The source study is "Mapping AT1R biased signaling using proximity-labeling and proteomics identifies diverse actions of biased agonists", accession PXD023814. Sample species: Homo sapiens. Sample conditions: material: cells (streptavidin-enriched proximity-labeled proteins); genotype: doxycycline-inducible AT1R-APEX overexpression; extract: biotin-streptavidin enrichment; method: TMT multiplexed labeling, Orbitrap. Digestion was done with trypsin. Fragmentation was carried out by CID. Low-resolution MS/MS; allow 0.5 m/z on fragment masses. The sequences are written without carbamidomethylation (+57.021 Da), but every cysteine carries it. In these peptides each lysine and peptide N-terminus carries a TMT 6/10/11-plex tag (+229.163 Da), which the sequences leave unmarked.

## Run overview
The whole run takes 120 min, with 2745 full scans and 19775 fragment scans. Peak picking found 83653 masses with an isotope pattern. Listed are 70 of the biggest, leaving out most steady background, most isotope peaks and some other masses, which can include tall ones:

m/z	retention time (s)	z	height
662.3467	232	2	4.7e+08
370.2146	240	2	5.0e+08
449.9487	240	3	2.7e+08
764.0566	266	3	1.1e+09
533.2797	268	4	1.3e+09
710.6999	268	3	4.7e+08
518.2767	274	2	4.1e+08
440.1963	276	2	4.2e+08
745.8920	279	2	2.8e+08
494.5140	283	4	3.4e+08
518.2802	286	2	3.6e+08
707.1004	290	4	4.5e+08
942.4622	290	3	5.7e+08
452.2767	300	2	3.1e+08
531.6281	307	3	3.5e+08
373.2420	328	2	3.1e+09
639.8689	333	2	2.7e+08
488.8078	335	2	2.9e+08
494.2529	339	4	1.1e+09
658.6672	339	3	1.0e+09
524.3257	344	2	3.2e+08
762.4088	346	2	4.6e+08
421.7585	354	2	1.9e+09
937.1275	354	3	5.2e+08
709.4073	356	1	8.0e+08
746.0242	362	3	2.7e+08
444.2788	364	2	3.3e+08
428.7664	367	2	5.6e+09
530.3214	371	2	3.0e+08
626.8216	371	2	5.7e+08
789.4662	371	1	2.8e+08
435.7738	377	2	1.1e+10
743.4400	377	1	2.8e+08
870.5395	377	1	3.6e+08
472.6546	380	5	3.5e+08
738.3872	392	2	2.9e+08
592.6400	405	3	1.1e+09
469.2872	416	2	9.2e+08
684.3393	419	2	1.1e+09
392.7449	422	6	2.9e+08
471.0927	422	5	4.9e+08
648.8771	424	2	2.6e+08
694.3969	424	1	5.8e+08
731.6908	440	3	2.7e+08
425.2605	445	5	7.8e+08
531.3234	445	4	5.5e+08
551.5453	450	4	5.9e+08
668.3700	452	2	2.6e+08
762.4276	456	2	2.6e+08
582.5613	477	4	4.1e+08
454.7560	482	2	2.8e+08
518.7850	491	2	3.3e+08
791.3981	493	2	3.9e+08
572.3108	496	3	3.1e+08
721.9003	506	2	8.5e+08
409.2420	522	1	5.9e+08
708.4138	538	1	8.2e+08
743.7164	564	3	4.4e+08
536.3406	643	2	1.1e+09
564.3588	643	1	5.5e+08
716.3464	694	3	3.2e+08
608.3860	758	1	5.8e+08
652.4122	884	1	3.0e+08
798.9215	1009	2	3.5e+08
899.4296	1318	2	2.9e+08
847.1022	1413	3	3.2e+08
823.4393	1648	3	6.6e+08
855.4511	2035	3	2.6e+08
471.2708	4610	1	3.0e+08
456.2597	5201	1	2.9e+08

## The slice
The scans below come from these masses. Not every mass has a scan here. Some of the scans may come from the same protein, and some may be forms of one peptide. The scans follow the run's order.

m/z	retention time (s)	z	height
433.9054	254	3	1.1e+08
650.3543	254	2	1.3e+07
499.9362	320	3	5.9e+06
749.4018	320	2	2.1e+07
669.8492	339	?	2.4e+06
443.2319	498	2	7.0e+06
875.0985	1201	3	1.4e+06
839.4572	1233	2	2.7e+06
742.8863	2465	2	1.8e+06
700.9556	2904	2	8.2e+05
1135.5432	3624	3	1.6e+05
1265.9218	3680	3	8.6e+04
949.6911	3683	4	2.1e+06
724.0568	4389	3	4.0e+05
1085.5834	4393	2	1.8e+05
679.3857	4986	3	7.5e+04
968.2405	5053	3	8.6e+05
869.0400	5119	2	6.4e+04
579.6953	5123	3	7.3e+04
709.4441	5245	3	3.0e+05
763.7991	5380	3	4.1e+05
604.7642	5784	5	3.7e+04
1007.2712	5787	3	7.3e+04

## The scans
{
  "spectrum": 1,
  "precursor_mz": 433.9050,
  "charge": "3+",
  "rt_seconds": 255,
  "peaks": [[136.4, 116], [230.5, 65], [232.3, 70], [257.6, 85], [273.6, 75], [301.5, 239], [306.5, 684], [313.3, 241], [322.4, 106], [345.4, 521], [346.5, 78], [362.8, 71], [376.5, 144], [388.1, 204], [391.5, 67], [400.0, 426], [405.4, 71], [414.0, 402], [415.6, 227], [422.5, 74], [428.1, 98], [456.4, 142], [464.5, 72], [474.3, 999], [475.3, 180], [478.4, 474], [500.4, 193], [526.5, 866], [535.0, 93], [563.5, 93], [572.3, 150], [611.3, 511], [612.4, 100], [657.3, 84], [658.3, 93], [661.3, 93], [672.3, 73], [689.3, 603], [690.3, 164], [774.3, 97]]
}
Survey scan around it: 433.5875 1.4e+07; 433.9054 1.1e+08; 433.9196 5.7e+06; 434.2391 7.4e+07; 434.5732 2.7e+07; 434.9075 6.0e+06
Fragment ions:
474.3 y(4)
306.5 y(5)²⁺
689.3 b(4)
345.4 b(4)²⁺ or y(3)
611.3 y(5)
478.4 b(6)²⁺
414.0 b(5)²⁺
388.1 y(6)²⁺
500.4 y(8)²⁺
475.3 y(4)+i
690.3 b(4)+i
612.4 y(5)+i
428.1 prec-H2O³⁺
774.3 y(6)
563.5 b(8)²⁺
535.0 b(7)²⁺
672.3 b(4)-NH3
232.3 y(2)
Leading candidate: APQYHEIGR (high, 99%)
Source protein: Sodium bicarbonate cotransporter 3 (SLC4A7, Q9Y6M7)

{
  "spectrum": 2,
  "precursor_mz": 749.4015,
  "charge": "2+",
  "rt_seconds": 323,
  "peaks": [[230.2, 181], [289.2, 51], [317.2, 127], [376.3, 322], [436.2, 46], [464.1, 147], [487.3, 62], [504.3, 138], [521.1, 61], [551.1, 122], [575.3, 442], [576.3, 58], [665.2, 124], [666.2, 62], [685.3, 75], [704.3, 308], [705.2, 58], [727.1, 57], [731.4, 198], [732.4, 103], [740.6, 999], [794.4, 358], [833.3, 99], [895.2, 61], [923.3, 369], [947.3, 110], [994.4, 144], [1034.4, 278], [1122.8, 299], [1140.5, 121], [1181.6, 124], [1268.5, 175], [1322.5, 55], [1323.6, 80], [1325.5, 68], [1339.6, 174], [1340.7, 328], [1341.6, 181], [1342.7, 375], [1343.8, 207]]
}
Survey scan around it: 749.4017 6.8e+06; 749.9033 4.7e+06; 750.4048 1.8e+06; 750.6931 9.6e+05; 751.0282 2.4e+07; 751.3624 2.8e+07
Fragment ions:
740.6 prec-H2O²⁺
575.3 y(3)
923.3 b(6)
794.4 b(5)
376.3 y(1)
704.3 y(4)
1034.4 y(7)
464.1 b(2)
994.4 b(7)
504.3 y(2)
317.2 b(1)
665.2 b(4)
1181.6 y(8)
551.1 b(3)
947.3 y(6)
833.3 y(5)
666.2 b(4)+i
487.3 y(2)-NH3
576.3 y(3)+i
705.2 y(4)+i
289.2 a(1)
436.2 a(2)
Leading candidate: SFSNEEAQK (high, 99%)
Source protein: Peptidyl-prolyl cis-trans isomerase FKBP4 (FKBP4, Q02790)

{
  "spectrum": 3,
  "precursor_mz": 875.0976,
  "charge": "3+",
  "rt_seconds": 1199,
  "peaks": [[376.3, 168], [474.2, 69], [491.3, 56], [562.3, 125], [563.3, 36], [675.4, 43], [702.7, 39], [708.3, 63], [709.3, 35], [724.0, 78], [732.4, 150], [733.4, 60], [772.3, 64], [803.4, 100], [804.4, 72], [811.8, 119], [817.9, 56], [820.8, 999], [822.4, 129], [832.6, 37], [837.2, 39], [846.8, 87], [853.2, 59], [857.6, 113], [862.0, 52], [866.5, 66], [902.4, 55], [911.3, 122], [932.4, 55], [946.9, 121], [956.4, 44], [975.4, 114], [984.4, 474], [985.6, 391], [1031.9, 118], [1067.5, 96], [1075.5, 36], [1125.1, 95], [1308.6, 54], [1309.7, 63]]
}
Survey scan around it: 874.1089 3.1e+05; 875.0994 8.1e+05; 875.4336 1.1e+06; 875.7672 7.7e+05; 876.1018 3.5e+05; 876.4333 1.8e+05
Fragment ions:
820.8 y(13)²⁺
984.4 b(6)
376.3 y(1)
732.4 y(5)
562.3 y(3)
911.3 b(13)²⁺
811.8 y(13)-NH3²⁺ or y(13)-H2O²⁺
1031.9 y(16)²⁺ or b(16)²⁺
975.4 b(15)²⁺
803.4 y(6) or b(5)-H2O
1067.5 b(17)²⁺
846.8 b(12)²⁺
474.2 b(2)
772.3 y(12)²⁺
708.3 b(4)
733.4 y(5)+i
491.3 y(2)
932.4 y(7)
1308.6 y(10)
675.4 y(4)
563.3 y(3)+i
1075.5 y(17)²⁺
709.3 b(4)+i
Leading candidate: EDSFLYPPHSCEEAGLADK (high, 99%)
Source protein: Multiple PDZ domain protein (MPDZ, O75970)

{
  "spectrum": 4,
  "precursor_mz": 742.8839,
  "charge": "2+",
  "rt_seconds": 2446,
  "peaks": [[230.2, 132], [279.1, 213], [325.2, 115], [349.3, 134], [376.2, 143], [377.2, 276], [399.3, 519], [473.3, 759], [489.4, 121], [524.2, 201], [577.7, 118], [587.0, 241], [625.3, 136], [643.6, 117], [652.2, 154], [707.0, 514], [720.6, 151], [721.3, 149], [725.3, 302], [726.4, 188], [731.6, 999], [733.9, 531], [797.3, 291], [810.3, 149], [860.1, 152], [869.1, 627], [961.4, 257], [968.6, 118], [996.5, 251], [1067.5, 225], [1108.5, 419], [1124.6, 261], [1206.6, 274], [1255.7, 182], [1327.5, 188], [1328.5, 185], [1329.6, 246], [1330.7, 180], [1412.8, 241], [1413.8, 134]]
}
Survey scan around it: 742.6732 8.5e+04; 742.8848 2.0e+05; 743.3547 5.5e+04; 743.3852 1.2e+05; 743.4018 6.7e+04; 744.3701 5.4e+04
Fragment ions:
733.9 prec-H2O²⁺
1108.5 y(9)
725.3 a(4)
377.2 b(1)
1124.6 b(8)
961.4 y(8)
996.5 b(6)
1067.5 b(7)
524.2 b(2)
810.3 b(5)
625.3 b(3)
349.3 a(1)
Leading candidate: FFTQGWAGWR (high, 99%)
Source protein: A-kinase anchor protein 12 (AKAP12, Q02952)

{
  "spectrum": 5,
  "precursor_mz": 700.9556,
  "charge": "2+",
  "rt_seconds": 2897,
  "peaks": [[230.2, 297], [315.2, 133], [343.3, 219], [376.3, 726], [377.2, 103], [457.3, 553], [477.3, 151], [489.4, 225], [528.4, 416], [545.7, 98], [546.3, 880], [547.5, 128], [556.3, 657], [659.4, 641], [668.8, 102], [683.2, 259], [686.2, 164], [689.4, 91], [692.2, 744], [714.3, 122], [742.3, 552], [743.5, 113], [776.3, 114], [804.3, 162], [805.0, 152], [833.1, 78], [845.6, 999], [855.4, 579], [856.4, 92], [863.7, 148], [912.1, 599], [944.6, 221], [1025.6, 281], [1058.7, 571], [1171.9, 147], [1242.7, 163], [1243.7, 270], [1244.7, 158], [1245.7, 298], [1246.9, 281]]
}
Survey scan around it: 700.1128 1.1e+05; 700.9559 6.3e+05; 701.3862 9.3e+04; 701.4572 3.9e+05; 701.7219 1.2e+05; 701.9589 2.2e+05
Fragment ions:
845.6 y(5)
546.3 y(3)
692.2 prec-H2O²⁺
376.3 y(1)
556.3 b(3)
659.4 y(4)
855.4 b(5)
1058.7 y(7)
457.3 b(2)
742.3 b(4)
528.4 a(3)
1025.6 b(7)
489.4 y(2)
944.6 y(6)
343.3 b(1)
315.2 a(1)
547.5 y(3)+i
743.5 b(4)+i
377.2 y(1)+i
856.4 b(5)+i
Leading candidate: LNVWLGIK (high, 99%)
Source protein: Phosphatidylinositol 3-kinase regulatory subunit gamma (PIK3R3, Q92569)

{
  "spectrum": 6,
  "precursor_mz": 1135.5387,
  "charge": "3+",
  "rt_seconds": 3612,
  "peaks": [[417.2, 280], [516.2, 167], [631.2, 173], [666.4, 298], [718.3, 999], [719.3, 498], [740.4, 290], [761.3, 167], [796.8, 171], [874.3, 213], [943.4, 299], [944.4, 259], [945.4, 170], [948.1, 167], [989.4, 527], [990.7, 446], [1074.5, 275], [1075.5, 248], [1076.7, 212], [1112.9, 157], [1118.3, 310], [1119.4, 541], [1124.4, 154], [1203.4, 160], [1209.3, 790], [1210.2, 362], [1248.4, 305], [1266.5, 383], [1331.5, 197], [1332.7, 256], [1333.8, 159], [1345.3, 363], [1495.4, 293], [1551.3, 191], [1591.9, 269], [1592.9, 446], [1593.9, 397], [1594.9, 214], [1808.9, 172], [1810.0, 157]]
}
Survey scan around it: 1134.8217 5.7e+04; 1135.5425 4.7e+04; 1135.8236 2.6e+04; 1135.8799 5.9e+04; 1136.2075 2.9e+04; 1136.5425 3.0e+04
Fragment ions:
718.3 y(6)
989.4 y(9)
719.3 y(6)+i
1266.5 y(11)
1345.3 y(23)²⁺
943.4 b(7)
666.4 b(10)²⁺
417.2 y(3)
1074.5 b(8)
874.3 y(8)
1331.5 b(10)
631.2 y(5)
516.2 y(4)
948.1 b(15)²⁺
Leading candidate: VIGESDIMQEFLSESDENYN[Deamidated]GVSDVELR (medium, 80%)
Source protein: Sorting nexin-27 (SNX27, Q96L92), if the peptide is right

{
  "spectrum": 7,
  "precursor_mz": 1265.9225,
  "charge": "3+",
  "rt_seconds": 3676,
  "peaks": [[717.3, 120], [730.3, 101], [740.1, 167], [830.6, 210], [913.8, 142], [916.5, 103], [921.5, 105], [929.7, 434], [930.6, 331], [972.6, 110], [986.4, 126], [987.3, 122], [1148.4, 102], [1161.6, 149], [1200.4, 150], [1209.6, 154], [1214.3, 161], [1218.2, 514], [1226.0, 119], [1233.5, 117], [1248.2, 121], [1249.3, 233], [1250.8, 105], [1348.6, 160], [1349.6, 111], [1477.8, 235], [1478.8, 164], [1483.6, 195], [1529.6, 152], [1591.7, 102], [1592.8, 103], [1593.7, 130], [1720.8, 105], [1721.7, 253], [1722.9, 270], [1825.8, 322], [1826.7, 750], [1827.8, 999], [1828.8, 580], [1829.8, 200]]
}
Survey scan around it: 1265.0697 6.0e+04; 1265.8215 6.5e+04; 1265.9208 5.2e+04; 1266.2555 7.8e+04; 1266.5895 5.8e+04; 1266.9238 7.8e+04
Fragment ions:
929.7 b(14)²⁺
1825.8 y(14)
830.6 b(5)
1483.6 y(24)²⁺
913.8 y(14)²⁺
1593.7 b(25)²⁺
986.4 y(7)
717.3 b(4)
1720.8 b(13)
1591.7 y(12) or b(12)
Leading candidate: VQFILGTEDDDEEHIPHDLFTEMDELCYR (fairly high, 90%)
Source protein: Sodium bicarbonate cotransporter 3 (SLC4A7, Q9Y6M7)

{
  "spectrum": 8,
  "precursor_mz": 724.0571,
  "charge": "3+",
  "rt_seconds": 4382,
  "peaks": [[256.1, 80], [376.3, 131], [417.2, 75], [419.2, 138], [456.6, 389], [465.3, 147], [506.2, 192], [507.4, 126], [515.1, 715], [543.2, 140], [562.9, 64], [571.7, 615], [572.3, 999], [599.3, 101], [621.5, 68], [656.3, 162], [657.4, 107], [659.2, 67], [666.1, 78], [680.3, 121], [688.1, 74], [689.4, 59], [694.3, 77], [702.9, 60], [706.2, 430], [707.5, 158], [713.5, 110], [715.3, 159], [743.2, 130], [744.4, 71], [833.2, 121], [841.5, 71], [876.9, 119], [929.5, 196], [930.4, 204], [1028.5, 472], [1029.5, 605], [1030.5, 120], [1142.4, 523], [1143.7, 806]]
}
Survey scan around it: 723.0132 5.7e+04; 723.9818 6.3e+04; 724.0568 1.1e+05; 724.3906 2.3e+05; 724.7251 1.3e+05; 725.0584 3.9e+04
Fragment ions:
571.7 y(10)²⁺
1142.4 y(10)
1028.5 b(7)
929.5 b(6)
506.2 y(4)
656.3 b(4)
715.3 a(5)
465.3 b(6)²⁺
543.2 b(3)
419.2 y(3)
743.2 b(5)
833.2 b(13)²⁺
876.9 b(14)²⁺
744.4 b(5)+i
841.5 y(7)
621.5 y(11)²⁺
Leading candidate: SILISWVPGFDGYSPFR (high, 99%)
Source protein: Tyrosine-protein kinase Mer (MERTK, Q12866)

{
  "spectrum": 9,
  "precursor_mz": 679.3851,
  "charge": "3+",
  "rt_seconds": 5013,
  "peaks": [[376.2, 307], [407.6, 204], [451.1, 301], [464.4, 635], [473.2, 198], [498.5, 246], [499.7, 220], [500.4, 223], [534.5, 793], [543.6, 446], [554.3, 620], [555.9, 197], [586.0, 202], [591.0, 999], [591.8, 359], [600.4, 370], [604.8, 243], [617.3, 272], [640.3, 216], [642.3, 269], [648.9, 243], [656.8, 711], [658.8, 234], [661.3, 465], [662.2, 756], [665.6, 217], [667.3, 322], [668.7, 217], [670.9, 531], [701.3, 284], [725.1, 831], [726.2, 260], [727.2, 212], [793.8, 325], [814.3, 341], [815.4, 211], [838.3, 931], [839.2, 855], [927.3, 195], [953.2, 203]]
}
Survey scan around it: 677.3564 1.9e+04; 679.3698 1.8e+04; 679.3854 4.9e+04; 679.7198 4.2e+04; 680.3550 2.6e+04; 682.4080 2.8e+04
Fragment ions:
838.3 y(6)
725.1 y(5)
656.8 b(11)²⁺
543.6 b(9)²⁺
814.3 b(6)
793.8 b(13)²⁺
451.1 y(3)
701.3 b(5)
726.2 y(5)+i
499.7 b(8)²⁺
668.7 y(11)²⁺
815.4 b(6)+i
407.6 b(6)²⁺
927.3 b(7)
Leading candidate: ELTGALIASLINCYIR (fairly high, 90%)
Source protein: Nuclear pore complex protein Nup155 (NUP155, O75694)

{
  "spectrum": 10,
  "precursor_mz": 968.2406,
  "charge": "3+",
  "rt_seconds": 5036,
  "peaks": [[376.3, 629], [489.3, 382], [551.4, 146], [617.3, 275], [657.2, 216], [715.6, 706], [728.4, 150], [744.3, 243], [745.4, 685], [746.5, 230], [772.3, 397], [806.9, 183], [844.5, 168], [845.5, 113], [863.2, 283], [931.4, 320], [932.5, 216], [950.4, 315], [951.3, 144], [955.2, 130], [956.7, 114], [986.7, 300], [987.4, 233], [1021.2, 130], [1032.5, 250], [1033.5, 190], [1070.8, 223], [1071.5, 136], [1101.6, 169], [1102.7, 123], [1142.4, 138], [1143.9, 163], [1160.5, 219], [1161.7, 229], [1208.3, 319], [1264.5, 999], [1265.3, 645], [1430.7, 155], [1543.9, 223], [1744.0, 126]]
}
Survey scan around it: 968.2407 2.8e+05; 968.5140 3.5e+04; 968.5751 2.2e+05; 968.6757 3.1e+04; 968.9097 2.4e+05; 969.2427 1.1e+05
Fragment ions:
1264.5 b(21)²⁺
715.6 b(11)²⁺
745.4 y(4)
376.3 y(1)
772.3 b(12)²⁺
489.3 y(2)
931.4 y(6)
986.7 b(16)²⁺
863.2 b(14)-H2O²⁺
617.3 y(3)
1032.5 y(7)
744.3 b(5)
746.5 y(4)+i
1160.5 y(8)
657.2 b(4)
932.5 y(6)+i
1033.5 y(7)+i
1101.6 b(8)
844.5 y(5)
1143.9 b(19)²⁺
728.4 y(11)-H2O²⁺ or y(4)-NH3
551.4 b(8)²⁺
1021.2 b(17)-H2O²⁺
1102.7 b(8)+i
845.5 y(5)+i
Leading candidate: SVLQSPLFSQILSLQTSVQQLK (high, 99%)
Source protein: Multiple PDZ domain protein (MPDZ, O75970)

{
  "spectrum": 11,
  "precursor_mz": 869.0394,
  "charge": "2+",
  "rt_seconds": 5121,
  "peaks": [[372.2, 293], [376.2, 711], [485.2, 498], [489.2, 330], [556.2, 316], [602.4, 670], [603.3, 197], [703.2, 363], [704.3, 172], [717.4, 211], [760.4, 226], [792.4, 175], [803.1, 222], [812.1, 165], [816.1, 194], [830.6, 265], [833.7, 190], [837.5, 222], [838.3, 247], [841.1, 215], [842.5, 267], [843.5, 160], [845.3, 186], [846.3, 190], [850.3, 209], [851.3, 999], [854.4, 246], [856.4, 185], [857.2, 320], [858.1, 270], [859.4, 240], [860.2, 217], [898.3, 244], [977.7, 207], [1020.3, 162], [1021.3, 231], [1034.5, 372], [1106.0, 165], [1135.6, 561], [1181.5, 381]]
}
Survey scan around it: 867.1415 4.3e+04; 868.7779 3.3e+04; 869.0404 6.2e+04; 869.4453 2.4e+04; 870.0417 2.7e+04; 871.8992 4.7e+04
Fragment ions:
376.2 y(1)
602.4 y(3)
1135.6 b(9)
485.2 b(3)
1181.5 y(8)
1034.5 y(7)
703.2 b(5)
489.2 y(2)
556.2 b(4)
372.2 b(2)
830.6 y(5)
760.4 b(6)
860.2 prec-H2O²⁺
717.4 y(4)
603.3 y(3)+i
704.3 b(5)+i
Leading candidate: AALAFGFLDLLK (high, 99%)
Source protein: Integrator complex subunit 14 (INTS14, Q96SY0)

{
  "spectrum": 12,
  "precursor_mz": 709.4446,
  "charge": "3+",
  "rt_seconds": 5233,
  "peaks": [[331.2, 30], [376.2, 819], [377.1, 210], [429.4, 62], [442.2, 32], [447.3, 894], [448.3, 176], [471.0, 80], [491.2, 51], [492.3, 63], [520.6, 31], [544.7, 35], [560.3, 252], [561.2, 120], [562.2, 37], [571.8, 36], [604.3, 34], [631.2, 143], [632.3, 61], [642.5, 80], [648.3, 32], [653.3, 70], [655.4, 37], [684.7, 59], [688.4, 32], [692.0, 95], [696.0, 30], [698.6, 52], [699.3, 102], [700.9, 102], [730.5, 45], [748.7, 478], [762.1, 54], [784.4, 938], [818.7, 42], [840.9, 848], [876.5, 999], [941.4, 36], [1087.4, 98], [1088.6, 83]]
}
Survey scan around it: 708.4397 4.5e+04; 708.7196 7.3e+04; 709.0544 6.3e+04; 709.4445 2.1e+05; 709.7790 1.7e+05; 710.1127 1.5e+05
Fragment ions:
876.5 b(15)²⁺
784.4 b(13)²⁺
447.3 y(2)
840.9 b(14)²⁺
376.2 y(1)
748.7 b(12)²⁺
560.3 y(3)
377.1 y(1)+i
448.3 y(2)+i
631.2 y(4)
561.2 y(3)+i
699.3 b(11)²⁺
1087.4 b(8)
1088.6 b(8)+i
642.5 b(10)²⁺
632.3 y(4)+i
730.5 y(5)
442.2 b(2)
Leading candidate: LVPACIGFPVLVALAK (fairly high, 90%)
Source protein: Signal peptide peptidase (HM13, Q8TCT9)

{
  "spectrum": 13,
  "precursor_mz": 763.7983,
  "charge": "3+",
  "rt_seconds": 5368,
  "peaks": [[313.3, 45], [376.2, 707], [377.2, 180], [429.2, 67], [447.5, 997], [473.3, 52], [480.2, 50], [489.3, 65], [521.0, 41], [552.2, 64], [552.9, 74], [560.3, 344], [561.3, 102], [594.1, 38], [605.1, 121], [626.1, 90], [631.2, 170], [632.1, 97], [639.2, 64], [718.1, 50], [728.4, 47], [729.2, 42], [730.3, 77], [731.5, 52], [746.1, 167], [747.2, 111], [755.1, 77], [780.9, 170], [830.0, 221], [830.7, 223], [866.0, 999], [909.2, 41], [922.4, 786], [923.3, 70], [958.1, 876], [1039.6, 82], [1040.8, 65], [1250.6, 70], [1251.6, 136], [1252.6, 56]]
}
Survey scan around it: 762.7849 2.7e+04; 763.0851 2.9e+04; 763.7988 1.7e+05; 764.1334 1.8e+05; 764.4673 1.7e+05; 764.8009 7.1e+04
Compared with scan 12, this peptide measures about 163.06 Da heavier. Recurring here: that scan's y(1), y(2), y(3), y(4) and y(5). Moved by the same mass, divided by the ion's charge: scan 12's b(2) to 605.1 (b(3) here), b(8) to 1250.6 (b(9) here), b(11)²⁺ to 780.9 (b(12)²⁺ here), b(12)²⁺ to 830.0 (b(13)²⁺ here), b(13)²⁺ to 866.0 (b(14)²⁺ here).
Fragment ions:
866.0 b(14)²⁺
447.5 y(2)
922.4 b(15)²⁺
376.2 y(1)
560.3 y(3)
830.0 b(13)²⁺
377.2 y(1)+i
631.2 y(4)
780.9 b(12)²⁺
605.1 b(3)
561.3 y(3)+i
626.1 b(9)²⁺
1039.6 y(8)
730.3 y(5)
1250.6 b(9)
429.2 y(2)-H2O
1040.8 y(8)+i
552.2 b(8)²⁺
594.1 y(9)²⁺
Leading candidate: YLVPACIGFPVLVALAK (high, 99%)
Source protein: Signal peptide peptidase (HM13, Q8TCT9)

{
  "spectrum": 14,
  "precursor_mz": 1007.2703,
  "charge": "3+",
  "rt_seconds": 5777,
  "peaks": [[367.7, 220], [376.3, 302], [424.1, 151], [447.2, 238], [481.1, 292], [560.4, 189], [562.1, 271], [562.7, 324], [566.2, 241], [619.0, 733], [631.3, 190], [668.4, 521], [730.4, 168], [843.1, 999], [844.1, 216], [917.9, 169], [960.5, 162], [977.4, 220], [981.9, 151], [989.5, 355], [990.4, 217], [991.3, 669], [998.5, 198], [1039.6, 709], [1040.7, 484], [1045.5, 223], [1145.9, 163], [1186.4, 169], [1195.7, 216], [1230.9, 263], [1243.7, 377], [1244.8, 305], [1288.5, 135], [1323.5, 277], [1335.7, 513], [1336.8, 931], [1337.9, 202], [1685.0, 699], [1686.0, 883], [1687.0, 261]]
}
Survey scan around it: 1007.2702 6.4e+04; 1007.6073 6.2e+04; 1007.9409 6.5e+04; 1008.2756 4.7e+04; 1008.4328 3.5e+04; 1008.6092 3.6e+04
Relative to scan 13, this peptide measures about 730.42 Da heavier. Shared peaks include that scan's y(1), y(2), y(3), y(4), y(5) and y(8). Shifted by that mass, divided by the ion's charge: that scan's b(3) to 1335.7 (b(10) here), b(8)²⁺ to 917.9 (b(15)²⁺ here), b(9)²⁺ to 991.3 (b(16)²⁺ here), b(12)²⁺ to 1145.9 (b(19)²⁺ here), b(13)²⁺ to 1195.7 (b(20)²⁺ here).
Fragment ions:
843.1 y(14)²⁺
1686.0 y(14)+i
619.0 b(9)²⁺
1039.6 y(8)
1685.0 y(14)
991.3 b(16)²⁺
668.4 b(10)²⁺
1335.7 b(10)
1040.7 y(8)+i
1243.7 y(10)
562.7 b(8)²⁺
1244.8 y(10)+i
376.3 y(1)
481.1 b(7)²⁺
1230.9 b(21)²⁺
566.2 b(3)
447.2 y(2)
367.7 b(5)²⁺
1195.7 b(20)²⁺
631.3 y(4)
560.4 y(3)
917.9 b(15)²⁺
730.4 y(5)
1145.9 b(19)²⁺
960.5 b(7)
424.1 b(6)²⁺
981.9 b(16)-H2O²⁺
Leading candidate: HAQPALLYLVPACIGFPVLVALAK (high, 99%)
Source protein: Signal peptide peptidase (HM13, Q8TCT9)

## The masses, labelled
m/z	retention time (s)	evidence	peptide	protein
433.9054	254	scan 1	APQYHEIGR	SLC4A7
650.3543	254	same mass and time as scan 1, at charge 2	APQYHEIGR	SLC4A7
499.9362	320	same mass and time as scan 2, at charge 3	SFSNEEAQK	FKBP4
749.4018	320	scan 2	SFSNEEAQK	FKBP4
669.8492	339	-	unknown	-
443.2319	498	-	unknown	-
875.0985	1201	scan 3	EDSFLYPPHSCEEAGLADK	MPDZ
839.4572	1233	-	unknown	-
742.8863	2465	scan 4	FFTQGWAGWR	AKAP12
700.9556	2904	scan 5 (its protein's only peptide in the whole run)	LNVWLGIK	PIK3R3 (rests on one peptide)
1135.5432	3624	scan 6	VIGESDIMQEFLSESDENYN[Deamidated]GVSDVELR (uncertain)	SNX27, if the peptide is right
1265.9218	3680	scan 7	VQFILGTEDDDEEHIPHDLFTEMDELCYR	SLC4A7
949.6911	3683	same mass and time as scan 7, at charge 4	VQFILGTEDDDEEHIPHDLFTEMDELCYR	SLC4A7
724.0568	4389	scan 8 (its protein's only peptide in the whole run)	SILISWVPGFDGYSPFR	MERTK (rests on one peptide)
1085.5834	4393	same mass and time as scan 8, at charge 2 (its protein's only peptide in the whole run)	SILISWVPGFDGYSPFR	MERTK (rests on one peptide)
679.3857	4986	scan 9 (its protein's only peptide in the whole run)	ELTGALIASLINCYIR	NUP155 (rests on one peptide)
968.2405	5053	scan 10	SVLQSPLFSQILSLQTSVQQLK	MPDZ
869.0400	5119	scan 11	AALAFGFLDLLK	INTS14
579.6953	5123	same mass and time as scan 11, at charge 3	AALAFGFLDLLK	INTS14
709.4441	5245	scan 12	LVPACIGFPVLVALAK	HM13
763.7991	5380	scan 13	YLVPACIGFPVLVALAK	HM13
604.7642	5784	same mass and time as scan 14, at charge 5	HAQPALLYLVPACIGFPVLVALAK	HM13
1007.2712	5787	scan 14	HAQPALLYLVPACIGFPVLVALAK	HM13

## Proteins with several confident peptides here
- Scans 1 and 7: 2 peptides of Sodium bicarbonate cotransporter 3 (SLC4A7, Q9Y6M7). These scans cover residues 94-122 and 478-486 of its 1214 residues.
- Scans 3 and 10: 2 peptides of Multiple PDZ domain protein (MPDZ, O75970). These scans cover residues 38-59 and 800-818 of its 2070 residues.
- Scans 12, 13 and 14: 3 peptides of Signal peptide peptidase (HM13, Q8TCT9). These scans cover residues 314-337 of its 377 residues.